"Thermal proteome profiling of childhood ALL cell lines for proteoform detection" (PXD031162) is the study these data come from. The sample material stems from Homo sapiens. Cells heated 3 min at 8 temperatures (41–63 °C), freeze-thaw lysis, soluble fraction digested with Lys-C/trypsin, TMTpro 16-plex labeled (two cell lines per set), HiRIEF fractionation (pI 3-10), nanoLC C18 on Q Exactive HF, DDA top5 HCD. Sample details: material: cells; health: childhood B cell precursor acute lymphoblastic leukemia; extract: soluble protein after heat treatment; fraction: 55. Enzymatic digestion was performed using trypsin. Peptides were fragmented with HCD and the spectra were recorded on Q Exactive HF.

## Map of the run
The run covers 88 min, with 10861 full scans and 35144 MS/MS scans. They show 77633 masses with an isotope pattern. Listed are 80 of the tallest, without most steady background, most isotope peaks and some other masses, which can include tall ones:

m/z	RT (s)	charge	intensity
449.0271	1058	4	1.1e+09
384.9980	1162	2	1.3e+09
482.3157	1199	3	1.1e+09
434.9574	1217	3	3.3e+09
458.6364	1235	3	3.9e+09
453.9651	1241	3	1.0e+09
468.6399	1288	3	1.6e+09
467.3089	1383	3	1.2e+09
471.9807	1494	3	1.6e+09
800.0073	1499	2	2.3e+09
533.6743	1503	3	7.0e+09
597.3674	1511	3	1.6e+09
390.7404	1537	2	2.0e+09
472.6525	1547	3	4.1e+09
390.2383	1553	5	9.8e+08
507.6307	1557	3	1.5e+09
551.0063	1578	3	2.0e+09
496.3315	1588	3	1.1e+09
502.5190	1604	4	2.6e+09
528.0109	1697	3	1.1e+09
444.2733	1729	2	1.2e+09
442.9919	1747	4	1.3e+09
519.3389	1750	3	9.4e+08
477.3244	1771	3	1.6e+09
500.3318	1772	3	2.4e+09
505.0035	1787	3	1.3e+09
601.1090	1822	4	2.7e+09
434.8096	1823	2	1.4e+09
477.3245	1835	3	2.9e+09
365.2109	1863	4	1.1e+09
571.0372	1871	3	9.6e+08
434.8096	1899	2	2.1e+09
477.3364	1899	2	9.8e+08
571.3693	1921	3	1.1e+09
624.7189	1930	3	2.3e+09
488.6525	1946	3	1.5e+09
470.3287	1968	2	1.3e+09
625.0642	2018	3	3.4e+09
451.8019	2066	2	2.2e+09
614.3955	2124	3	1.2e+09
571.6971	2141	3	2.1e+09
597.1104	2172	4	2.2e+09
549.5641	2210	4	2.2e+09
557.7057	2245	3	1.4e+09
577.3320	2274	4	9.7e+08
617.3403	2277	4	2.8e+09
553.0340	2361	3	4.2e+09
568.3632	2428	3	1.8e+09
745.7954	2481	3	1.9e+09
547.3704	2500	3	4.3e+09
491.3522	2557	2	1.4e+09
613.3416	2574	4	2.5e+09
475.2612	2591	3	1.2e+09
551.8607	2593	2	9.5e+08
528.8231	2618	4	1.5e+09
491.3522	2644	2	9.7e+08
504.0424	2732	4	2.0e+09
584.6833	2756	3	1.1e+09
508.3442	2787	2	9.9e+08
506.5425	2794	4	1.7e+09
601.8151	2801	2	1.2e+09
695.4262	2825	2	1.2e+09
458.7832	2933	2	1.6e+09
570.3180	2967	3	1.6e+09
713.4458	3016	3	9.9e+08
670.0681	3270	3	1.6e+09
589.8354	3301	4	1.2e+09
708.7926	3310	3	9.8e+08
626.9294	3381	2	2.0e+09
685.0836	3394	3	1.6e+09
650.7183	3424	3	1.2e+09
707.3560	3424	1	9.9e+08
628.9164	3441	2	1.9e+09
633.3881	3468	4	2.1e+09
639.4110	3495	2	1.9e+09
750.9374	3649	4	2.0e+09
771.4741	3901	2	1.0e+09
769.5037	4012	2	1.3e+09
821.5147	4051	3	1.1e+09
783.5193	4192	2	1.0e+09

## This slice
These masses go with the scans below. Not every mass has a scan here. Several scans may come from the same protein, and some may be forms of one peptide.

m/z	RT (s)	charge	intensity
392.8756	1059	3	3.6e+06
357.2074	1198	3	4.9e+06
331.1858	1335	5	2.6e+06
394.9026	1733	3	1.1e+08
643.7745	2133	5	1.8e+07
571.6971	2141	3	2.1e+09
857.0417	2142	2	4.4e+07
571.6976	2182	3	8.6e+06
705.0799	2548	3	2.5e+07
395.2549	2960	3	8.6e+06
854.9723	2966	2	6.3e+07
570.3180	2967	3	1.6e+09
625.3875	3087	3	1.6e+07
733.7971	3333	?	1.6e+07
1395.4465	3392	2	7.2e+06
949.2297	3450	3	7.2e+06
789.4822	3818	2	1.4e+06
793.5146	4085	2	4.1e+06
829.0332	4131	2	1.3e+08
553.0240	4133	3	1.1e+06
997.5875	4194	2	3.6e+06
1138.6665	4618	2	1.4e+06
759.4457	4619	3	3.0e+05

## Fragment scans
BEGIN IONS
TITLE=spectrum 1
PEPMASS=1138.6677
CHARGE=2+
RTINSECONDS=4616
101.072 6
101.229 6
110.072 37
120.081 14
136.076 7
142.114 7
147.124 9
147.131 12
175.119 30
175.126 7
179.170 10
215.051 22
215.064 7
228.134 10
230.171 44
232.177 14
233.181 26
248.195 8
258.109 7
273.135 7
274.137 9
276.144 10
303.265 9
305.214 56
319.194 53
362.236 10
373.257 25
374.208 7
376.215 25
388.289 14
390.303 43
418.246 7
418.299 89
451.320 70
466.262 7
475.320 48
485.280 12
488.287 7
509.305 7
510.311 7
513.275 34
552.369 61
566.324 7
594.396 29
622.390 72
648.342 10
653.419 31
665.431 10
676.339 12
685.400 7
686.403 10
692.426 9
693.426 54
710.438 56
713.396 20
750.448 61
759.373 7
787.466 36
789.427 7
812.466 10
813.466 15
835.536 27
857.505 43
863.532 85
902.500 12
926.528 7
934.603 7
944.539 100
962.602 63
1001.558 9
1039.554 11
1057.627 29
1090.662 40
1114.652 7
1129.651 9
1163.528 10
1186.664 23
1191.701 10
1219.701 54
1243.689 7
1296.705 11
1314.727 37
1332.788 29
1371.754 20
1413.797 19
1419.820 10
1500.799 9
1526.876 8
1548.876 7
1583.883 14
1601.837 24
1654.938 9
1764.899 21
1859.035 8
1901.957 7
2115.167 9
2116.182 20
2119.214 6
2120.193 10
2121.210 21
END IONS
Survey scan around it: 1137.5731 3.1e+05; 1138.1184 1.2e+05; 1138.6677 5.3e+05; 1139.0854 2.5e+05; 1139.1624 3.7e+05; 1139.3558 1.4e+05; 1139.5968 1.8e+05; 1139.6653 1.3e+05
Identified fragments: 451.320 = y1 +K[+304.2071] | 552.369 = y2 +T | 653.419 = y3 +T | 710.438 = y4 +G | 857.505 = y5 +F | 944.539 = y6 +S | 1057.627 = y7 +I | 1186.664 = y8 +E | 1314.727 = y9 +Q | 1413.797 = y10 +V | 1526.876 = y11 +L | 1654.938 = y13 +AG | 1859.035 = y15 +GF | 418.299 = b1 +[+304.2071]-L | 475.320 = b2 +G | 622.390 = b3 +F | 693.426 = b4 +A | 750.448 = b5 +G | 863.532 = b6 +L | 962.602 = b7 +V | 1090.662 = b8 +Q | 1219.701 = b9 +E | 1332.788 = b10 +I | 1419.820 = b11 +S | 692.426 = y4-H2O | 926.528 = y6-H2O | 1296.705 = y9-H2O | 1548.876 = b12-H2O | 390.303 = a1 | 594.396 = a3 | 665.431 = a4 | 835.536 = a6 | 934.603 = a7 | 1191.701 = a9 | 1129.651 = precursor-H2O^2 | 228.134 = int(VQ) | 258.109 = int(QE) | 101.072 = Imm-Q | 120.081 = Imm-F | 305.214 = cleaved tag
Rank 1: [+304.2071]-LGFAGLVQEISFGTTK[+304.2071] - 0.99
Source protein: T-complex protein 1 subunit epsilon (CCT5, P48643)

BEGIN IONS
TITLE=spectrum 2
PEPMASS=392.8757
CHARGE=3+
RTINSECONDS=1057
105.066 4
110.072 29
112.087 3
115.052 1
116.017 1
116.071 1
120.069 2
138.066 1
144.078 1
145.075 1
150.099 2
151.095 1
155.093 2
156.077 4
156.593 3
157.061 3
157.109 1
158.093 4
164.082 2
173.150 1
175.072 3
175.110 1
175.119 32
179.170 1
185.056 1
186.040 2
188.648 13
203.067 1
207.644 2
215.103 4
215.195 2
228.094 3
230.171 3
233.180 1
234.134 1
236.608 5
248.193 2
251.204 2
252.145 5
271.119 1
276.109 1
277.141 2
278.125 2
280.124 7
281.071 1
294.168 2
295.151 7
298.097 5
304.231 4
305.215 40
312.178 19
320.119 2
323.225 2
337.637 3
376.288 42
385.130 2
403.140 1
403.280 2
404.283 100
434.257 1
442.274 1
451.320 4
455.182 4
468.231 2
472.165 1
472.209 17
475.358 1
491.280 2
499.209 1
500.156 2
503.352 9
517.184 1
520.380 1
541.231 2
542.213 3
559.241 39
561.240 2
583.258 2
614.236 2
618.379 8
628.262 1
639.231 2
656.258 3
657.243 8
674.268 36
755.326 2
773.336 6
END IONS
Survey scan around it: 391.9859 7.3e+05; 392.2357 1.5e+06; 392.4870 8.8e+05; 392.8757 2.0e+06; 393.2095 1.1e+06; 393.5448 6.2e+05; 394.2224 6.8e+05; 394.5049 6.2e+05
Identified fragments: 175.119 = y1 +R | 312.178 = y2 +H | 156.593 = y2^2 | 472.209 = y3 +C[+57.0215] | 236.608 = y3^2 | 559.241 = y4 +S | 280.124 = y4^2 | 674.268 = y5 +N[+0.9840] | 337.637 = y5^2 | 773.336 = y6 +V | 404.283 = b1 +[+304.2071]-V | 503.352 = b2 +V | 618.379 = b3 +N[+0.9840] | 157.109 = y1-H2O | 158.093 = y1-NH3 | 294.168 = y2-H2O | 295.151 = y2-NH3 | 455.182 = y3-NH3 | 228.094 = y3-NH3^2 | 541.231 = y4-H2O | 542.213 = y4-NH3 | 271.119 = y4-H2O^2 | 656.258 = y5-H2O | 657.243 = y5-NH3 | 755.326 = y6-H2O | 376.288 = a1 | 475.358 = a2 | 175.072 = int(N[+0.9840]S-CO) | 185.056 = int(N[+0.9840]S-H2O) | 203.067 = int(N[+0.9840]S) | 215.103 = int(VN[+0.9840]) | 298.097 = int(C[+57.0215]H) | 385.130 = int(SC[+57.0215]H) | 500.156 = int(N[+0.9840]SC[+57.0215]H) | 110.072 = Imm-H | 112.087 = Imm-R-NH3 | 305.215 = cleaved tag
Rank 1: [+304.2071]-VVN[+0.9840]SC[+57.0215]HR - 0.99
Source protein: T-complex protein 1 subunit epsilon (CCT5, P48643)

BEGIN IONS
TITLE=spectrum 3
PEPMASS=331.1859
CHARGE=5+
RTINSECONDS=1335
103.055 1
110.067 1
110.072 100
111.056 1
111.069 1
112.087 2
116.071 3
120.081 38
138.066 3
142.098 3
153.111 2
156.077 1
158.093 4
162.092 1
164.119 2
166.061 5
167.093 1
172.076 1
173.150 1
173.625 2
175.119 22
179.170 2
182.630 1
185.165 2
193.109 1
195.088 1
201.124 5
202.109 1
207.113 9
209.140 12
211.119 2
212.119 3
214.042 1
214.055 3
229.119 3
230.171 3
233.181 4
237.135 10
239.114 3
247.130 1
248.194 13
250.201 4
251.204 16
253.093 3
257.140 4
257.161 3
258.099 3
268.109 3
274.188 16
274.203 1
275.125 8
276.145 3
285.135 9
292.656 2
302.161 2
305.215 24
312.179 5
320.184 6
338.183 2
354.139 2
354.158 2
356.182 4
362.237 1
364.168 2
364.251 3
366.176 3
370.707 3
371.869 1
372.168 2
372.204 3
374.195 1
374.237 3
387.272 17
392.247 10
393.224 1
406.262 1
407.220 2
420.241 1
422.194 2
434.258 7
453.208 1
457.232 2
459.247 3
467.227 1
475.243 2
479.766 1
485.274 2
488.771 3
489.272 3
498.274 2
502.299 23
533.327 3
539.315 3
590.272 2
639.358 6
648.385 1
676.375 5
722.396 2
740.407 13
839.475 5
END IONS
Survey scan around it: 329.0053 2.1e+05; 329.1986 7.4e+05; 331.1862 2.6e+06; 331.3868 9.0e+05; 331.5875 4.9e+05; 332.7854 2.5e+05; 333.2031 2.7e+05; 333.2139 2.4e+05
Identified fragments: 175.119 = y1 +R | 274.188 = y2 +V | 387.272 = y3 +L | 502.299 = y4 +D | 639.358 = y5 +H | 320.184 = y5^2 | 740.407 = y6 +T | 370.707 = y6^2 | 839.475 = y7 +V | 420.241 = y7^2 | 488.771 = y8^2 +H | 371.869 = y9^3 +H | 392.247 = b1 +[+304.2071]-S | 539.315 = b2 +F | 676.375 = b3 +H | 407.220 = b4^2 +H | 158.093 = y1-NH3 | 257.161 = y2-NH3 | 485.274 = y4-NH3 | 722.396 = y6-H2O | 479.766 = y8-H2O^2 | 498.274 = b6-H2O^2 | 364.251 = a1 | 648.385 = a3 | 201.124 = int(VT) | 209.140 = int(HV-CO) | 211.119 = int(TH-CO) | 229.119 = int(DL) | 237.135 = int(HV) | 239.114 = int(TH) | 247.130 = int(HH-CO) | 253.093 = int(HD) | 257.140 = int(FH-CO) | 275.125 = int(HH) | 285.135 = int(FH) | 338.183 = int(HVT) | 354.139 = int(THD) | 366.176 = int(HDL) | 374.195 = int(HHV) | 422.194 = int(FHH) | 453.208 = int(VTHD) | 467.227 = int(THDL) | 475.243 = int(HHVT) | 110.072 = Imm-H | 112.087 = Imm-R-NH3 | 120.081 = Imm-F | 305.215 = cleaved tag | 489.272 = y8^2 M+1
Rank 1: [+304.2071]-SFHHVTHDLVR - 0.99
Source protein: Transformation/transcription domain-associated protein (TRRAP, Q9Y4A5)

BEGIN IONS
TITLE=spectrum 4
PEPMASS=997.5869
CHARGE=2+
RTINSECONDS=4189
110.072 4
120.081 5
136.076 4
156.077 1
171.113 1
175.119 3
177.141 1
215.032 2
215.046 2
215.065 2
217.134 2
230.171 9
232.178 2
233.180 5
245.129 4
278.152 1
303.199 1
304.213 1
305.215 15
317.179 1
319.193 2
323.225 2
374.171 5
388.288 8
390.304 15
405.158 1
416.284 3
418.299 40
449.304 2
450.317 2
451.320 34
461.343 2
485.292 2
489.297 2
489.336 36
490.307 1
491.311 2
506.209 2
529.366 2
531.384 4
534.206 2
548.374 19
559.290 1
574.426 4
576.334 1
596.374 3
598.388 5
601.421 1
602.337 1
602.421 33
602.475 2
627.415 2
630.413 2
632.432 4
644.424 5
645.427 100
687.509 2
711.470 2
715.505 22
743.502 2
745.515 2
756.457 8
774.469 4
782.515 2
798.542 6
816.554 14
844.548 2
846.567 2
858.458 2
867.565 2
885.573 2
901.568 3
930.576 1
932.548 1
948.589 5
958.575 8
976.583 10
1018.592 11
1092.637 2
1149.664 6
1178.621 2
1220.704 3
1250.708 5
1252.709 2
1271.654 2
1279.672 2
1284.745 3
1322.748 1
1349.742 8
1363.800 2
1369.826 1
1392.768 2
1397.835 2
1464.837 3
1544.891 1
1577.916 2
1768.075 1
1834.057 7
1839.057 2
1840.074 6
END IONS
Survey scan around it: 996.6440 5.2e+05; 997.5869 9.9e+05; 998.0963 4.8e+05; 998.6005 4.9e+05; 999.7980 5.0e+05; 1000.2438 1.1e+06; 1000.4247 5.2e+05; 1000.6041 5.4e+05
Identified fragments: 451.320 = y1 +K[+304.2071] | 548.374 = y2 +P | 645.427 = y3 +P | 774.469 = y4 +E | 1018.592 = y6 +PF | 1178.621 = y7 +C[+57.0215] | 1279.672 = y8 +T | 418.299 = b1 +[+304.2071]-I | 489.336 = b2 +A | 602.421 = b3 +I | 715.505 = b4 +L | 816.554 = b5 +T | 976.583 = b6 +C[+57.0215] | 1220.704 = b8 +PF | 1349.742 = b9 +E | 627.415 = y3-H2O | 756.457 = y4-H2O | 798.542 = b5-H2O | 958.575 = b6-H2O | 390.304 = a1 | 461.343 = a2 | 574.426 = a3 | 687.509 = a4 | 948.589 = a6 | 217.134 = int(PF-CO) | 245.129 = int(PF) | 374.171 = int(PFE) | 405.158 = int(C[+57.0215]PF) | 506.209 = int(TC[+57.0215]PF) | 534.206 = int(C[+57.0215]PFE) | 120.081 = Imm-F | 305.215 = cleaved tag
Rank 1: [+304.2071]-IAILTC[+57.0215]PFEPPK[+304.2071] - 0.99
Source protein: T-complex protein 1 subunit epsilon (CCT5, P48643)

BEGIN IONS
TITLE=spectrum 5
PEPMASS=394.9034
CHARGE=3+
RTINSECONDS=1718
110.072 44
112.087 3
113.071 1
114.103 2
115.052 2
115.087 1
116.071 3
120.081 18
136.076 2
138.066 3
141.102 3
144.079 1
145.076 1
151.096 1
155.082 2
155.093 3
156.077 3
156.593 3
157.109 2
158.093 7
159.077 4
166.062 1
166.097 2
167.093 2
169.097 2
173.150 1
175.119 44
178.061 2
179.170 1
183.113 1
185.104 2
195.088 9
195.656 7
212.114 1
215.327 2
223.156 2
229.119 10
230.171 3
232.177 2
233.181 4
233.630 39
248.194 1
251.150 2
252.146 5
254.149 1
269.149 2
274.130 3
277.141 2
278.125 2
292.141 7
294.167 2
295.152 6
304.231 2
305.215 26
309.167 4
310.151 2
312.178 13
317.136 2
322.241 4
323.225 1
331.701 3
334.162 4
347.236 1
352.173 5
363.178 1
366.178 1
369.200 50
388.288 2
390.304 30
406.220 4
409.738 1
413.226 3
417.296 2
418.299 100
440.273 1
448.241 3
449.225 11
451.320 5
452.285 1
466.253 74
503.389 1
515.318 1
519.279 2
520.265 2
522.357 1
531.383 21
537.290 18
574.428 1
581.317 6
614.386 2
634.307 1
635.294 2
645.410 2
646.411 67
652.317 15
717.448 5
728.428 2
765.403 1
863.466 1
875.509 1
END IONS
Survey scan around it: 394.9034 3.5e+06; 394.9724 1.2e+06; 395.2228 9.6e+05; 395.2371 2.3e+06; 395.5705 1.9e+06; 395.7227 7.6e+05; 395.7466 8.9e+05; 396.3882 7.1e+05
Identified fragments: 175.119 = y1 +R | 312.178 = y2 +H | 156.593 = y2^2 | 369.200 = y3 +G | 185.104 = y3^2 | 466.253 = y4 +P | 233.630 = y4^2 | 537.290 = y5 +A | 269.149 = y5^2 | 652.317 = y6 +D | 765.403 = y7 +I | 418.299 = b1 +[+304.2071]-I | 531.383 = b2 +I | 646.411 = b3 +D | 717.448 = b4 +A | 157.109 = y1-H2O | 158.093 = y1-NH3 | 294.167 = y2-H2O | 295.152 = y2-NH3 | 352.173 = y3-NH3 | 448.241 = y4-H2O | 449.225 = y4-NH3 | 520.265 = y5-NH3 | 634.307 = y6-H2O | 635.294 = y6-NH3 | 390.304 = a1 | 503.389 = a2 | 141.102 = int(AP-CO) | 155.082 = int(PG) | 167.093 = int(GH-CO) | 169.097 = int(AP) | 195.088 = int(GH) | 229.119 = int(ID) | 292.141 = int(PGH) | 363.178 = int(APGH) | 110.072 = Imm-H | 112.087 = Imm-R-NH3 | 305.215 = cleaved tag
Rank 1: [+304.2071]-IIDAPGHR - 0.99
Source protein: Elongation factor 1-alpha 1 (EEF1A1, P68104) (or a close relative)

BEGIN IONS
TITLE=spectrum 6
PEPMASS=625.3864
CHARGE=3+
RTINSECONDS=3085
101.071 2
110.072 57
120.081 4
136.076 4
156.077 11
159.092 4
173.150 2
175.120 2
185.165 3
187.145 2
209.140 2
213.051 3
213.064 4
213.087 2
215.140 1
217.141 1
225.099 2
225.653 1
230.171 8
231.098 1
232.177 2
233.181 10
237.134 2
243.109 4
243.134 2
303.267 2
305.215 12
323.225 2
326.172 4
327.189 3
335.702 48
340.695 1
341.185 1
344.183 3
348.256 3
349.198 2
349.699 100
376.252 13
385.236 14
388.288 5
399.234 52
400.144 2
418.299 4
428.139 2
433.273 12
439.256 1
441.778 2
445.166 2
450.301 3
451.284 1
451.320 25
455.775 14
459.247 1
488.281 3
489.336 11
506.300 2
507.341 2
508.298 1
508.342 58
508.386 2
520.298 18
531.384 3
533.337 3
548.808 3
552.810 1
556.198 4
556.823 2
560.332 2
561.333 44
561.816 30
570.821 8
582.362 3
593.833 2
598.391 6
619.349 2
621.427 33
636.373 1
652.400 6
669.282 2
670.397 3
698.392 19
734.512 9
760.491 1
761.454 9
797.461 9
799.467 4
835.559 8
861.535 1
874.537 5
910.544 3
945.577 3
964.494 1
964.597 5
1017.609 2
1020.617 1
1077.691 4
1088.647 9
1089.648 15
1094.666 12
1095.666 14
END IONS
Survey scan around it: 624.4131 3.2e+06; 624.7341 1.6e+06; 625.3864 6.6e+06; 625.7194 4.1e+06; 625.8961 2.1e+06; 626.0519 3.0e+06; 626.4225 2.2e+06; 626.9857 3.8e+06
Identified fragments: 451.320 = y1 +K[+304.2071] | 508.342 = y2 +G | 621.427 = y3 +I | 734.512 = y4 +L | 835.559 = y5 +T | 964.597 = y6 +E | 1077.691 = y7 +I | 433.273 = b1 +[+304.2071]-Q | 561.333 = b2 +Q | 698.392 = b3 +H | 349.699 = b3^2 | 797.461 = b4 +V | 399.234 = b4^2 | 910.544 = b5 +I | 455.775 = b5^2 | 520.298 = b6^2 +E | 570.821 = b7^2 +T | 340.695 = b3-H2O^2 | 341.185 = b3-NH3^2 | 561.816 = b7-H2O^2 | 533.337 = a2 | 670.397 = a3 | 187.145 = int(TL-CO) | 209.140 = int(HV-CO) | 213.087 = int(ET-H2O) | 215.140 = int(TL) | 231.098 = int(ET) | 237.134 = int(HV) | 243.134 = int(IE) | 326.172 = int(IET-H2O) | 344.183 = int(IET) | 101.071 = Imm-Q | 110.072 = Imm-H | 305.215 = cleaved tag
Rank 1: [+304.2071]-QQHVIETLIGK[+304.2071] - 0.99
Source protein: T-complex protein 1 subunit epsilon (CCT5, P48643)

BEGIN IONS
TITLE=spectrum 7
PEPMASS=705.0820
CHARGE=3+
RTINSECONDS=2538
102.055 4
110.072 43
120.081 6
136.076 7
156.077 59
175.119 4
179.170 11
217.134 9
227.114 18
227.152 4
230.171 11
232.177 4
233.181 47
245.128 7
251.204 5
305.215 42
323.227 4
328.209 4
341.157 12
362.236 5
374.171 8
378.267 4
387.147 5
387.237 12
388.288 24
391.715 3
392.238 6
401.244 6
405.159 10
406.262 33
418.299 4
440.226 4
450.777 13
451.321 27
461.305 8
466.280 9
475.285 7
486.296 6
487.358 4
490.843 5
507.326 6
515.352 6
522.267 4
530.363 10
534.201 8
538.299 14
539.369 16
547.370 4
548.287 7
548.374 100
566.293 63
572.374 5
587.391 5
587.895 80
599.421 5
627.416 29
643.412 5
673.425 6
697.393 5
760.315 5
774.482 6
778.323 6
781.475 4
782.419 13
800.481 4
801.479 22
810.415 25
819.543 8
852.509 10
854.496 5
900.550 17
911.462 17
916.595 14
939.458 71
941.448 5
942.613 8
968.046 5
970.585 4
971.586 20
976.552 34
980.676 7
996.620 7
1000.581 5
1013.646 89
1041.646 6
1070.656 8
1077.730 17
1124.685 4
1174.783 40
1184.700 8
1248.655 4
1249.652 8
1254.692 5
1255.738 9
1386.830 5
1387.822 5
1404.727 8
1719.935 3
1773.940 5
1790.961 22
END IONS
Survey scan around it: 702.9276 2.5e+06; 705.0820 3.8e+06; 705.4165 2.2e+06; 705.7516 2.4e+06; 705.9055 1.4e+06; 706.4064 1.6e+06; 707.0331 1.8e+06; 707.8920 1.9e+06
Identified fragments: 451.321 = y1 +K[+304.2071] | 548.374 = y2 +P | 980.676 = y3 +K[+304.2071] | 490.843 = y3^2 | 1077.730 = y4 +P | 539.369 = y4^2 | 1174.783 = y5 +P | 587.895 = y5^2 | 774.482 = y8^2 +PFE | 854.496 = y9^2 +C[+57.0215] | 406.262 = b1 +[+304.2071]-T | 566.293 = b2 +C[+57.0215] | 810.415 = b4 +PF | 939.458 = b5 +E | 530.363 = y2-H2O | 643.412 = y6-H2O^2 | 548.287 = b2-H2O | 378.267 = a1 | 538.299 = a2 | 782.419 = a4 | 911.462 = a5 | 374.171 = int(PFE) | 405.159 = int(C[+57.0215]PF) | 534.201 = int(C[+57.0215]PFE) | 627.416 = int(PPK[+304.2071]) | 1000.581 = int(PFEPPK[+304.2071]) | 102.055 = Imm-E | 120.081 = Imm-F | 305.215 = cleaved tag
Rank 1: [+304.2071]-TC[+57.0215]PFEPPK[+304.2071]PK[+304.2071] - 0.99
Source protein: T-complex protein 1 subunit epsilon (CCT5, P48643)

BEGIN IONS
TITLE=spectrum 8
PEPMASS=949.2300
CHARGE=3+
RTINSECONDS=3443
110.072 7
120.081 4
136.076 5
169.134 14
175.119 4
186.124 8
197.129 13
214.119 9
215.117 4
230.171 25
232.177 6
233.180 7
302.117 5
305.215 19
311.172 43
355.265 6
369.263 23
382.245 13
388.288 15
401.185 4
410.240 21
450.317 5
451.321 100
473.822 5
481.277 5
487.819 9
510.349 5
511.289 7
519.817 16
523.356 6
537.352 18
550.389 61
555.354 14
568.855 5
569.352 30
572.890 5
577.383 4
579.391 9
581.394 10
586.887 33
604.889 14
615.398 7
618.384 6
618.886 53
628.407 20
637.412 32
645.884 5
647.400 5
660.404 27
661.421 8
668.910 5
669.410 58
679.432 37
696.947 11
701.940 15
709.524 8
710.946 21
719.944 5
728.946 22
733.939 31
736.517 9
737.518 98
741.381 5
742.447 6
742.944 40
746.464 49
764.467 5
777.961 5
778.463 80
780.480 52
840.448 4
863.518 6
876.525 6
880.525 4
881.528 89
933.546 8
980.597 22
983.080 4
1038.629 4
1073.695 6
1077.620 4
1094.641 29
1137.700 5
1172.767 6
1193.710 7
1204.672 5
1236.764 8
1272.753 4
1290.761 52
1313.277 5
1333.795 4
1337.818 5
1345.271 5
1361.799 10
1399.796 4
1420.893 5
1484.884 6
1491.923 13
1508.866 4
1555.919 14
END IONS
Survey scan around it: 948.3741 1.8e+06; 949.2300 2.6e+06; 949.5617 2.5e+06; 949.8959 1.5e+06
Identified fragments: 451.321 = y1 +K[+304.2071] | 550.389 = y2 +V | 679.432 = y3 +E | 780.480 = y4 +T | 881.528 = y5 +T | 980.597 = y6 +V | 1094.641 = y7 +N | 1193.710 = y8 +V | 1290.761 = y9 +P | 645.884 = y9^2 | 1361.799 = y10 +A | 1508.866 = y11 +F | 737.518 = b1 +[+304.2071]-K[+304.2071] | 369.263 = b1^2 | 1038.629 = b4 +PGM[+15.9949] | 519.817 = b4^2 | 1137.700 = b5 +V | 569.352 = b5^2 | 1236.764 = b6 +V | 618.886 = b6^2 | 1337.818 = b7 +T | 669.410 = b7^2 | 1484.884 = b8 +F | 742.944 = b8^2 | 1555.919 = b9 +A | 778.463 = b9^2 | 876.525 = b11^2 +PV | 933.546 = b12^2 +N | 983.080 = b13^2 +V | 661.421 = y3-H2O | 863.518 = y5-H2O | 1077.620 = y7-NH3 | 1272.753 = y9-H2O | 1073.695 = b5-CH4SO | 1172.767 = b6-CH4SO | 660.404 = b7-H2O^2 | 1420.893 = b8-CH4SO | 733.939 = b8-H2O^2 | 1491.923 = b9-CH4SO | 709.524 = a1 | 169.134 = int(PV-CO) | 186.124 = int(VN-CO) | 197.129 = int(PV) | 214.119 = int(VN) | 302.117 = int(PGM[+15.9949]) | 311.172 = int(PVN) | 401.185 = int(PGM[+15.9949]V) | 410.240 = int(PVNV) | 511.289 = int(PVNVT) | 120.081 = Imm-F | 305.215 = cleaved tag
Rank 1: [+304.2071]-K[+304.2071]PGM[+15.9949]VVTFAPVNVTTEVK[+304.2071] - 0.98
Source protein: Elongation factor 1-alpha 1 (EEF1A1, P68104) (or a close relative)

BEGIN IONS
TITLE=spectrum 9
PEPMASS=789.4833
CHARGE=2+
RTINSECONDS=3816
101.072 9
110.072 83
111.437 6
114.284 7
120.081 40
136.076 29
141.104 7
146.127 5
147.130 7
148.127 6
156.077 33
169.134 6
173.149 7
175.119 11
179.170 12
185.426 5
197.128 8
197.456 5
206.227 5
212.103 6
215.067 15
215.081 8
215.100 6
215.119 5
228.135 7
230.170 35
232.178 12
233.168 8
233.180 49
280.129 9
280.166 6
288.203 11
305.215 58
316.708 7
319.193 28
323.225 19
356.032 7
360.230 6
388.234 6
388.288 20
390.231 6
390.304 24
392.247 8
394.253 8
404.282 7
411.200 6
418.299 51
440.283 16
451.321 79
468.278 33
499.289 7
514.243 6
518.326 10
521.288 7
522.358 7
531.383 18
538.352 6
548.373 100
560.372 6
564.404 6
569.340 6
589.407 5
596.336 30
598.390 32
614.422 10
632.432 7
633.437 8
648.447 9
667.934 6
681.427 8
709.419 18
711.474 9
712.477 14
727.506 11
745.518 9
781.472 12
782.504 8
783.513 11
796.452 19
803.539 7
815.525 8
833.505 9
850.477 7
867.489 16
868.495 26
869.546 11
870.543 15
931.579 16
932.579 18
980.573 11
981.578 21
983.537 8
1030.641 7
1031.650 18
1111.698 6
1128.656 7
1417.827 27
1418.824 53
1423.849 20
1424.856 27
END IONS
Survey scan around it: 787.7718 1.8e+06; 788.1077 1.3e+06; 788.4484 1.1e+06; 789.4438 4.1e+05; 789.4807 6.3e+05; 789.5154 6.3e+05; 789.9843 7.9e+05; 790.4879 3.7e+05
Identified fragments: 451.321 = y1 +K[+304.2071] | 598.390 = y2 +F | 711.474 = y3 +I | 782.504 = y4 +A | 869.546 = y5 +S | 468.278 = b1 +[+304.2071]-Y | 596.336 = b2 +Q | 709.419 = b3 +L | 796.452 = b4 +S | 867.489 = b5 +A | 980.573 = b6 +I | 440.283 = a1 | 681.427 = a3 | 101.072 = Imm-Q | 120.081 = Imm-F | 136.076 = Imm-Y | 305.215 = cleaved tag
Rank 1: [+304.2071]-YQLSAIFK[+304.2071] - 0.99
Source protein: Transformation/transcription domain-associated protein (TRRAP, Q9Y4A5)

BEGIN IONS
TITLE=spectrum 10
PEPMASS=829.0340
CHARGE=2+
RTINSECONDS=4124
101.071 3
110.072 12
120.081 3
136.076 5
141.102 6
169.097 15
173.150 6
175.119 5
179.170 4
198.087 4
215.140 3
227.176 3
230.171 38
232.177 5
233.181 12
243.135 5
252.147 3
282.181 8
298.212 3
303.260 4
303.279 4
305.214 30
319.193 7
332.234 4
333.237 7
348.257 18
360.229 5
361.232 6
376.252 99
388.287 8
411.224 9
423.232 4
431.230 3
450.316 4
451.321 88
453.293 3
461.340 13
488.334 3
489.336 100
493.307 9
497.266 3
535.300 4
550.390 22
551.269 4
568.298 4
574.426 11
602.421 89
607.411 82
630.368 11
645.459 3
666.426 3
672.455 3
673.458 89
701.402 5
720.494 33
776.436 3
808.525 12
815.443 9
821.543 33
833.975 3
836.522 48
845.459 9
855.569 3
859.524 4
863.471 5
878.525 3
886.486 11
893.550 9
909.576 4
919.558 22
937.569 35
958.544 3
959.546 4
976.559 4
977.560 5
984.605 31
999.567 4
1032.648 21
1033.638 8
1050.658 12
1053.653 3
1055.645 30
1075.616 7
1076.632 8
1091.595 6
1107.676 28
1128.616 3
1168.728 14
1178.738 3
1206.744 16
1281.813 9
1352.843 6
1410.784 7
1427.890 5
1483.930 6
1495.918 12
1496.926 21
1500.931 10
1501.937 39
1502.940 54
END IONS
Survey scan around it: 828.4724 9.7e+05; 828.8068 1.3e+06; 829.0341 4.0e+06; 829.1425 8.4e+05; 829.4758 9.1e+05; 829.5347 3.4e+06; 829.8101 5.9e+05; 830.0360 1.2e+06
Identified fragments: 451.321 = y1 +K[+304.2071] | 550.390 = y2 +V | 607.411 = y3 +G | 720.494 = y4 +L | 821.543 = y5 +T | 984.605 = y6 +Y | 1055.645 = y7 +A | 1168.728 = y8 +L | 1281.813 = y9 +L | 376.252 = b1 +[+304.2071]-A | 489.336 = b2 +L | 602.421 = b3 +L | 673.458 = b4 +A | 836.522 = b5 +Y | 937.569 = b6 +T | 1050.658 = b7 +L | 1107.676 = b8 +G | 1206.744 = b9 +V | 919.558 = b6-H2O | 1032.648 = b7-H2O | 348.257 = a1 | 461.340 = a2 | 574.426 = a3 | 645.459 = a4 | 808.525 = a5 | 909.576 = a6 | 215.140 = int(TL) | 227.176 = int(LL) | 298.212 = int(LLA) | 136.076 = Imm-Y | 305.214 = cleaved tag
Rank 1: [+304.2071]-ALLAYTLGVK[+304.2071] - 0.99
Source protein: Elongation factor 1-alpha 1 (EEF1A1, P68104) (or a close relative)

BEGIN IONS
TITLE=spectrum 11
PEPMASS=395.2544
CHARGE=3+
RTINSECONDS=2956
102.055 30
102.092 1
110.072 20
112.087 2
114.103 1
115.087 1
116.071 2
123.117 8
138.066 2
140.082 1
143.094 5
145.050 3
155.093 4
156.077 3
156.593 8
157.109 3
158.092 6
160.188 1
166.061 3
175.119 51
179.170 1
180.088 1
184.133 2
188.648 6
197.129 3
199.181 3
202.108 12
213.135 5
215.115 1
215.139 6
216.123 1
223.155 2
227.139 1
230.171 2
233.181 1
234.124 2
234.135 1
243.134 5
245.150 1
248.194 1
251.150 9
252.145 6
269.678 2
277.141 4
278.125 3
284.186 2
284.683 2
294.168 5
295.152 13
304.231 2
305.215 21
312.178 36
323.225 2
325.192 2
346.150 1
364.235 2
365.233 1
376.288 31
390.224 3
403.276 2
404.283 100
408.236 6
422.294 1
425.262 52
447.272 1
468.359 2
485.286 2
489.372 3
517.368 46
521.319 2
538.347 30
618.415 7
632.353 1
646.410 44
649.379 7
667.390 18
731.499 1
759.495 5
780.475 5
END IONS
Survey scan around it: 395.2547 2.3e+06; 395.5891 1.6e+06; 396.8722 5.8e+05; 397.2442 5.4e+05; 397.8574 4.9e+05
Identified fragments: 175.119 = y1 +R | 312.178 = y2 +H | 156.593 = y2^2 | 425.262 = y3 +I | 213.135 = y3^2 | 538.347 = y4 +I | 269.678 = y4^2 | 667.390 = y5 +E | 780.475 = y6 +L | 404.283 = b1 +[+304.2071]-V | 517.368 = b2 +L | 646.410 = b3 +E | 759.495 = b4 +I | 157.109 = y1-H2O | 158.092 = y1-NH3 | 294.168 = y2-H2O | 295.152 = y2-NH3 | 408.236 = y3-NH3 | 521.319 = y4-NH3 | 649.379 = y5-H2O | 325.192 = y5-H2O^2 | 376.288 = a1 | 489.372 = a2 | 618.415 = a3 | 731.499 = a4 | 215.139 = int(LE-CO) | 223.155 = int(IH-CO) | 243.134 = int(LE) | 251.150 = int(IH) | 364.235 = int(IIH) | 102.055 = Imm-E | 110.072 = Imm-H | 112.087 = Imm-R-NH3 | 305.215 = cleaved tag
Rank 1: [+304.2071]-VLEIIHR - 0.95
Source protein: Transformation/transcription domain-associated protein (TRRAP, Q9Y4A5) (or a close relative)

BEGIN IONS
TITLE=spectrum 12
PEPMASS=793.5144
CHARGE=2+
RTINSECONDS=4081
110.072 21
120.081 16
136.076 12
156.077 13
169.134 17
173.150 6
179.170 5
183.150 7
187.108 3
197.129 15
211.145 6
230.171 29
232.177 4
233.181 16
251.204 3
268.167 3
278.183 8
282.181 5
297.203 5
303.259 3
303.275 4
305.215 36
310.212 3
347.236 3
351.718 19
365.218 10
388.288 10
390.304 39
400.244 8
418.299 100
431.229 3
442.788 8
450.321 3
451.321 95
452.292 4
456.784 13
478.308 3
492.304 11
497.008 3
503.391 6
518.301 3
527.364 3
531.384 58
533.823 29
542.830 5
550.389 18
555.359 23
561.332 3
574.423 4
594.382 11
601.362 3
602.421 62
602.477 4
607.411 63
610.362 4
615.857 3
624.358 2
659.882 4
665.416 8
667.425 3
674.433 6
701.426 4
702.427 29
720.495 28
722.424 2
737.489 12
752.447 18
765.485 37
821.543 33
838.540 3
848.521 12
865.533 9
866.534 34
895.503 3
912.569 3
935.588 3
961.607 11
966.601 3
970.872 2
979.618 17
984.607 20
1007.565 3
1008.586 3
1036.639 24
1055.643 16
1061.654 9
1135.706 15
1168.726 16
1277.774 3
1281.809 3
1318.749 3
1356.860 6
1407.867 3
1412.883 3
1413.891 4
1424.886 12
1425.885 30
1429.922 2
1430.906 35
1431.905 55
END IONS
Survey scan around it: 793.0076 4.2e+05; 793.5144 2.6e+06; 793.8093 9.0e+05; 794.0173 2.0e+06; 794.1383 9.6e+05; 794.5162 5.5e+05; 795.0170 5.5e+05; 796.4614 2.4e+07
Against scan 10, this peptide measures about 71.04 Da lighter. Shared peaks include scan 10's y1, y2, y3, y4, y5, y6, y7 and y8. Moved by the same mass: that scan's b2 to 418.299 (b1 here), b3 to 531.384 (b2 here), b4 to 602.421 (b3 here), b5 to 765.485 (b4 here), b6 to 866.534 (b5 here).
Identified fragments: 451.321 = y1 +K[+304.2071] | 550.389 = y2 +V | 607.411 = y3 +G | 720.495 = y4 +L | 821.543 = y5 +T | 984.607 = y6 +Y | 1055.643 = y7 +A | 1168.726 = y8 +L | 418.299 = b1 +[+304.2071]-L | 531.384 = b2 +L | 602.421 = b3 +A | 765.485 = b4 +Y | 866.534 = b5 +T | 979.618 = b6 +L | 1036.639 = b7 +G | 1135.706 = b8 +V | 966.601 = y6-H2O | 848.521 = b5-H2O | 961.607 = b6-H2O | 390.304 = a1 | 503.391 = a2 | 574.423 = a3 | 737.489 = a4 | 838.540 = a5 | 136.076 = Imm-Y | 305.215 = cleaved tag
Rank 1: [+304.2071]-LLAYTLGVK[+304.2071] - 0.99
Source protein: Elongation factor 1-alpha 1 (EEF1A1, P68104) (or a close relative)

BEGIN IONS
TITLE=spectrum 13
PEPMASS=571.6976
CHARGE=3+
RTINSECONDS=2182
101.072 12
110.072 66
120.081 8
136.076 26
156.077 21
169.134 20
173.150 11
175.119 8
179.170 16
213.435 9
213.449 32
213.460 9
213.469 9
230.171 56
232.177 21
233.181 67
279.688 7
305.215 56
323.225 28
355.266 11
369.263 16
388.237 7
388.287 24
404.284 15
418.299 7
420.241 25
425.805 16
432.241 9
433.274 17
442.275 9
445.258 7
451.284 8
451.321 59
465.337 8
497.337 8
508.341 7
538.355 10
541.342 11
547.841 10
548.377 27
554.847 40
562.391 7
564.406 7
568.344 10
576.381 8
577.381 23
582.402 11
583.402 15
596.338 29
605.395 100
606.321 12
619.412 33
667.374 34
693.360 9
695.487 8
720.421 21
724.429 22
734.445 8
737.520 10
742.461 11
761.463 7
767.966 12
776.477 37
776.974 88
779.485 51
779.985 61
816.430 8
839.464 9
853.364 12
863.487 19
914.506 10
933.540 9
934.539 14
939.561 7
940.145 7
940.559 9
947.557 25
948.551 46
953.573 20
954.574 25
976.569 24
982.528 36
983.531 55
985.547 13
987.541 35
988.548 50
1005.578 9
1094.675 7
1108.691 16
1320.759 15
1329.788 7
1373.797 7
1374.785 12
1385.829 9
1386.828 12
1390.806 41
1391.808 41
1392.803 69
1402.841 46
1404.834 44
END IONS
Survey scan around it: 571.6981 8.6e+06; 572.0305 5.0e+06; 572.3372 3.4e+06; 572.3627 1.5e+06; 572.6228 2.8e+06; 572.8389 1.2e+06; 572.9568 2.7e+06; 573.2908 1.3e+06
Identified fragments: 451.321 = y1 +K[+304.2071] | 548.377 = y2 +P | 605.395 = y3 +G | 720.421 = y4 +D | 863.487 = y5 +E[+14.0157] | 432.241 = y5^2 | 976.569 = y6 +L | 737.520 = b1 +[+304.2071]-K[+304.2071] | 369.263 = b1^2 | 425.805 = b2^2 +L | 497.337 = b3^2 +E[+14.0157] | 1108.691 = b4 +D | 554.847 = b4^2 | 305.215 = cleaved tag
Rank 1: [+304.2071]-K[+304.2071]LE[+14.0157]DGPK[+304.2071] - 0.90
Source protein: Elongation factor 1-alpha 1 (EEF1A1, P68104) (or a close relative)

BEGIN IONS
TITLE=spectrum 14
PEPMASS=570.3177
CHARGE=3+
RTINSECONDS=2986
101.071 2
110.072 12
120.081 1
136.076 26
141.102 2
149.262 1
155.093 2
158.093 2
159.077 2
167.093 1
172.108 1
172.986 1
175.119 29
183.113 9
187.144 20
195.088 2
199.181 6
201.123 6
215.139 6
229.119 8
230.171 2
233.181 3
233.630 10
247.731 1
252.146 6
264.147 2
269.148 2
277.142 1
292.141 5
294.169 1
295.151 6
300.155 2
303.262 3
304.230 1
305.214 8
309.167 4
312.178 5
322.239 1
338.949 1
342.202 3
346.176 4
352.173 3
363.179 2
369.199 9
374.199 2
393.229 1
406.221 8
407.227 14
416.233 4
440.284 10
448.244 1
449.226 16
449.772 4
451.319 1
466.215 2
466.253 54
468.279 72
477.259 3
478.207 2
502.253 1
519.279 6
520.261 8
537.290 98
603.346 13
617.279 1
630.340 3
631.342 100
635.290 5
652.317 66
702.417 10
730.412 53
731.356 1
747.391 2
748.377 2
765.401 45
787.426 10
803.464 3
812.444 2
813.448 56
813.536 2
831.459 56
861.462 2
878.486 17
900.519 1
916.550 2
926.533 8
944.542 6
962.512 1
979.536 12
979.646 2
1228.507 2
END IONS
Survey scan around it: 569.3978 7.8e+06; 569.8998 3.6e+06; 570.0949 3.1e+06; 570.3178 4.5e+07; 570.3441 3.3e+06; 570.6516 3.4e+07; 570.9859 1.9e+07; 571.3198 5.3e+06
Compared with scan 5, this peptide measures about 526.24 Da heavier. The peaks in common include scan 5's y2, y3, y4, y4^2, y5, y5^2, y6 and y7. Moved by the same mass: that scan's b1 to 944.542 (b5 here).
Identified fragments: 175.119 = y1 +R | 312.178 = y2 +H | 369.199 = y3 +G | 466.253 = y4 +P | 233.630 = y4^2 | 537.290 = y5 +A | 269.148 = y5^2 | 652.317 = y6 +D | 765.401 = y7 +I | 878.486 = y8 +I | 979.536 = y9 +T | 468.279 = b1 +[+304.2071]-Y | 631.342 = b2 +Y | 730.412 = b3 +V | 831.459 = b4 +T | 944.542 = b5 +I | 158.093 = y1-NH3 | 294.169 = y2-H2O | 295.151 = y2-NH3 | 352.173 = y3-NH3 | 448.244 = y4-H2O | 449.226 = y4-NH3 | 520.261 = y5-NH3 | 635.290 = y6-NH3 | 747.391 = y7-H2O | 748.377 = y7-NH3 | 374.199 = y7-H2O^2 | 861.462 = y8-NH3 | 962.512 = y9-NH3 | 813.448 = b4-H2O | 926.533 = b5-H2O | 440.284 = a1 | 603.346 = a2 | 702.417 = a3 | 803.464 = a4 | 916.550 = a5 | 167.093 = int(GH-CO) | 183.113 = int(VT-H2O) | 187.144 = int(TI-CO) | 195.088 = int(GH) | 201.123 = int(VT) | 215.139 = int(TI) | 229.119 = int(ID) | 292.141 = int(PGH) | 300.155 = int(IDA) | 342.202 = int(IID) | 363.179 = int(APGH) | 110.072 = Imm-H | 136.076 = Imm-Y | 305.214 = cleaved tag
Rank 1: [+304.2071]-YYVTIIDAPGHR - 0.99
Source protein: Elongation factor 1-alpha 1 (EEF1A1, P68104) (or a close relative)

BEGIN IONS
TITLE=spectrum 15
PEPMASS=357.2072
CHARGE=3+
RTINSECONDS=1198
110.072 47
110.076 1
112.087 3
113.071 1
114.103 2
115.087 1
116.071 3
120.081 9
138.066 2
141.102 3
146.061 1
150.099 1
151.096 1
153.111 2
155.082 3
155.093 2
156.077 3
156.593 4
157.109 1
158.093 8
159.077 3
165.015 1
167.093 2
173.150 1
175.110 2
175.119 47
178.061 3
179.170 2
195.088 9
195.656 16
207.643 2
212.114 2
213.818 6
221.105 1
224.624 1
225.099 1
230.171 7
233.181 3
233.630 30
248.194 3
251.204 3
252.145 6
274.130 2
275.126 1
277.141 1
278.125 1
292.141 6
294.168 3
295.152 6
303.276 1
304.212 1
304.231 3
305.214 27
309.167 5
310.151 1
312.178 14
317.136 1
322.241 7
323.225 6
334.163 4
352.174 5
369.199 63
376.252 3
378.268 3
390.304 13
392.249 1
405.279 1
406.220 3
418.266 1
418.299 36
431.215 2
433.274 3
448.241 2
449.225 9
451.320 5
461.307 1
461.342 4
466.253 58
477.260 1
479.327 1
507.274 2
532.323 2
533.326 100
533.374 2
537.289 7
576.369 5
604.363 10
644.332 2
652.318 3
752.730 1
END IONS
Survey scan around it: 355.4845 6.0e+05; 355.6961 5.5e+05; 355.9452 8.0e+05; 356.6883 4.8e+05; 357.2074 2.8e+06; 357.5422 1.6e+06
Relative to scan 5, the neutral mass is about 113.09 Da lighter. Recurring here: that scan's y1, y2, y2^2, y3, y4, y4^2, y5 and y6. Moved by the same mass: scan 5's b3 to 533.326 (b2 here), b4 to 604.363 (b3 here).
Identified fragments: 175.119 = y1 +R | 312.178 = y2 +H | 156.593 = y2^2 | 369.199 = y3 +G | 466.253 = y4 +P | 233.630 = y4^2 | 537.289 = y5 +A | 652.318 = y6 +D | 418.299 = b1 +[+304.2071]-I | 533.326 = b2 +D | 604.363 = b3 +A | 157.109 = y1-H2O | 158.093 = y1-NH3 | 294.168 = y2-H2O | 295.152 = y2-NH3 | 352.174 = y3-NH3 | 448.241 = y4-H2O | 449.225 = y4-NH3 | 390.304 = a1 | 576.369 = a3 | 155.082 = int(PG) | 167.093 = int(GH-CO) | 195.088 = int(GH) | 292.141 = int(PGH) | 110.072 = Imm-H | 112.087 = Imm-R-NH3 | 305.214 = cleaved tag
Rank 1: [+304.2071]-IDAPGHR - 0.99
Source protein: Elongation factor 1-alpha 1 (EEF1A1, P68104) (or a close relative)

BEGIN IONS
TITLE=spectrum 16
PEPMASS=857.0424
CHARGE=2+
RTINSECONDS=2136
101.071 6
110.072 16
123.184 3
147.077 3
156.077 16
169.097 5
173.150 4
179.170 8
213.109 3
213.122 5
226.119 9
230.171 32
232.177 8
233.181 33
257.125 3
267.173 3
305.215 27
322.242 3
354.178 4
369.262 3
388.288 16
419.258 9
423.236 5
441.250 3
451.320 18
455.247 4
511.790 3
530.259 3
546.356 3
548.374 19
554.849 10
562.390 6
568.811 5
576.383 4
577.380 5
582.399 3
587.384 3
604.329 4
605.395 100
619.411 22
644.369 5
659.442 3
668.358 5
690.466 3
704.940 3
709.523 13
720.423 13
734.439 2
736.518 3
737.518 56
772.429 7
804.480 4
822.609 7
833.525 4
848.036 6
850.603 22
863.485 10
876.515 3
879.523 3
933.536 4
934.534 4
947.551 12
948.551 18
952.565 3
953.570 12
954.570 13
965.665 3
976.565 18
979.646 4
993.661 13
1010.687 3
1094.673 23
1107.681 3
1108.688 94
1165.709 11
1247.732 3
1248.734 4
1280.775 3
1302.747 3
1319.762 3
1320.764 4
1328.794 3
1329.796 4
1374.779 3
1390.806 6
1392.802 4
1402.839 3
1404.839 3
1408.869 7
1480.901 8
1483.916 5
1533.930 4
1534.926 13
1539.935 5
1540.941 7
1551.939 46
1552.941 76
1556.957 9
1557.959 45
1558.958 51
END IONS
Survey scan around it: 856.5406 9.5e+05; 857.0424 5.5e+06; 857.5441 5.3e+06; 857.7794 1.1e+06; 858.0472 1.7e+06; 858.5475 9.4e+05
Same neutral mass as scan 13, at another charge. The peaks in common include that scan's b4, b4^2, y1, y2, y3, y4, y5 and y6.
Identified fragments: 451.320 = y1 +K[+304.2071] | 548.374 = y2 +P | 605.395 = y3 +G | 720.423 = y4 +D | 863.485 = y5 +E[+14.0157] | 976.565 = y6 +L | 737.518 = b1 +[+304.2071]-K[+304.2071] | 850.603 = b2 +L | 993.661 = b3 +E[+14.0157] | 1108.688 = b4 +D | 554.849 = b4^2 | 1165.709 = b5 +G | 587.384 = y3-H2O | 423.236 = y5-H2O^2 | 709.523 = a1 | 822.609 = a2 | 965.665 = a3 | 848.036 = precursor-H2O^2 | 305.215 = cleaved tag
Rank 1: [+304.2071]-K[+304.2071]LE[+14.0157]DGPK[+304.2071] - 0.85
Source protein: Elongation factor 1-alpha 1 (EEF1A1, P68104) (or a close relative)

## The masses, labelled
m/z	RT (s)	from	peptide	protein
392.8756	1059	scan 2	[+304.2071]-VVN[+0.9840]SC[+57.0215]HR	CCT5
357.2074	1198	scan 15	[+304.2071]-IDAPGHR	EEF1A1 (or a close relative)
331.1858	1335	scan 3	[+304.2071]-SFHHVTHDLVR	TRRAP
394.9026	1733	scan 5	[+304.2071]-IIDAPGHR	EEF1A1 (or a close relative)
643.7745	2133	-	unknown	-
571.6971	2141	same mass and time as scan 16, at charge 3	[+304.2071]-K[+304.2071]LE[+14.0157]DGPK[+304.2071]	EEF1A1 (or a close relative)
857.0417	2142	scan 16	[+304.2071]-K[+304.2071]LE[+14.0157]DGPK[+304.2071]	EEF1A1 (or a close relative)
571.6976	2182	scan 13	[+304.2071]-K[+304.2071]LE[+14.0157]DGPK[+304.2071]	EEF1A1 (or a close relative)
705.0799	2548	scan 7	[+304.2071]-TC[+57.0215]PFEPPK[+304.2071]PK[+304.2071]	CCT5
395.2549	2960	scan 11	[+304.2071]-VLEIIHR	TRRAP (or a close relative)
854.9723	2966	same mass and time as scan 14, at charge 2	[+304.2071]-YYVTIIDAPGHR	EEF1A1 (or a close relative)
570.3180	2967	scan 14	[+304.2071]-YYVTIIDAPGHR	EEF1A1 (or a close relative)
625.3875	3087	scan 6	[+304.2071]-QQHVIETLIGK[+304.2071]	CCT5
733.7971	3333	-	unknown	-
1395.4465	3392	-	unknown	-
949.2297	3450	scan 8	[+304.2071]-K[+304.2071]PGM[+15.9949]VVTFAPVNVTTEVK[+304.2071]	EEF1A1 (or a close relative)
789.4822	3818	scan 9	[+304.2071]-YQLSAIFK[+304.2071]	TRRAP
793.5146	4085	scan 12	[+304.2071]-LLAYTLGVK[+304.2071]	EEF1A1 (or a close relative)
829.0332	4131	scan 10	[+304.2071]-ALLAYTLGVK[+304.2071]	EEF1A1 (or a close relative)
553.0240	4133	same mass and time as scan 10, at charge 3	[+304.2071]-ALLAYTLGVK[+304.2071]	EEF1A1 (or a close relative)
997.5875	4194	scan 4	[+304.2071]-IAILTC[+57.0215]PFEPPK[+304.2071]	CCT5
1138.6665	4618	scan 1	[+304.2071]-LGFAGLVQEISFGTTK[+304.2071]	CCT5
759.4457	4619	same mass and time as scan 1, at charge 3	[+304.2071]-LGFAGLVQEISFGTTK[+304.2071]	CCT5

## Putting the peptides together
- Scans 1, 2, 4, 6 and 7: 5 peptides of T-complex protein 1 subunit epsilon (CCT5, P48643). These scans cover residues 177-183, 248-261, 353-368 and 503-513 of its 541 residues.
- Scans 3, 9 and 11: 3 peptides of Transformation/transcription domain-associated protein (TRRAP, Q9Y4A5). These scans cover residues 93-99, 462-469 and 1237-1247 of its 3859 residues. 1 of the peptides could also come from a close relative.
- Scans 5, 8, 10, 12, 13, 14, 15 and 16: 7 peptides of Elongation factor 1-alpha 1 (EEF1A1, P68104). These scans cover residues 85-96, 137-146, 273-290 and 386-392 of its 462 residues. Each could also come from a close relative.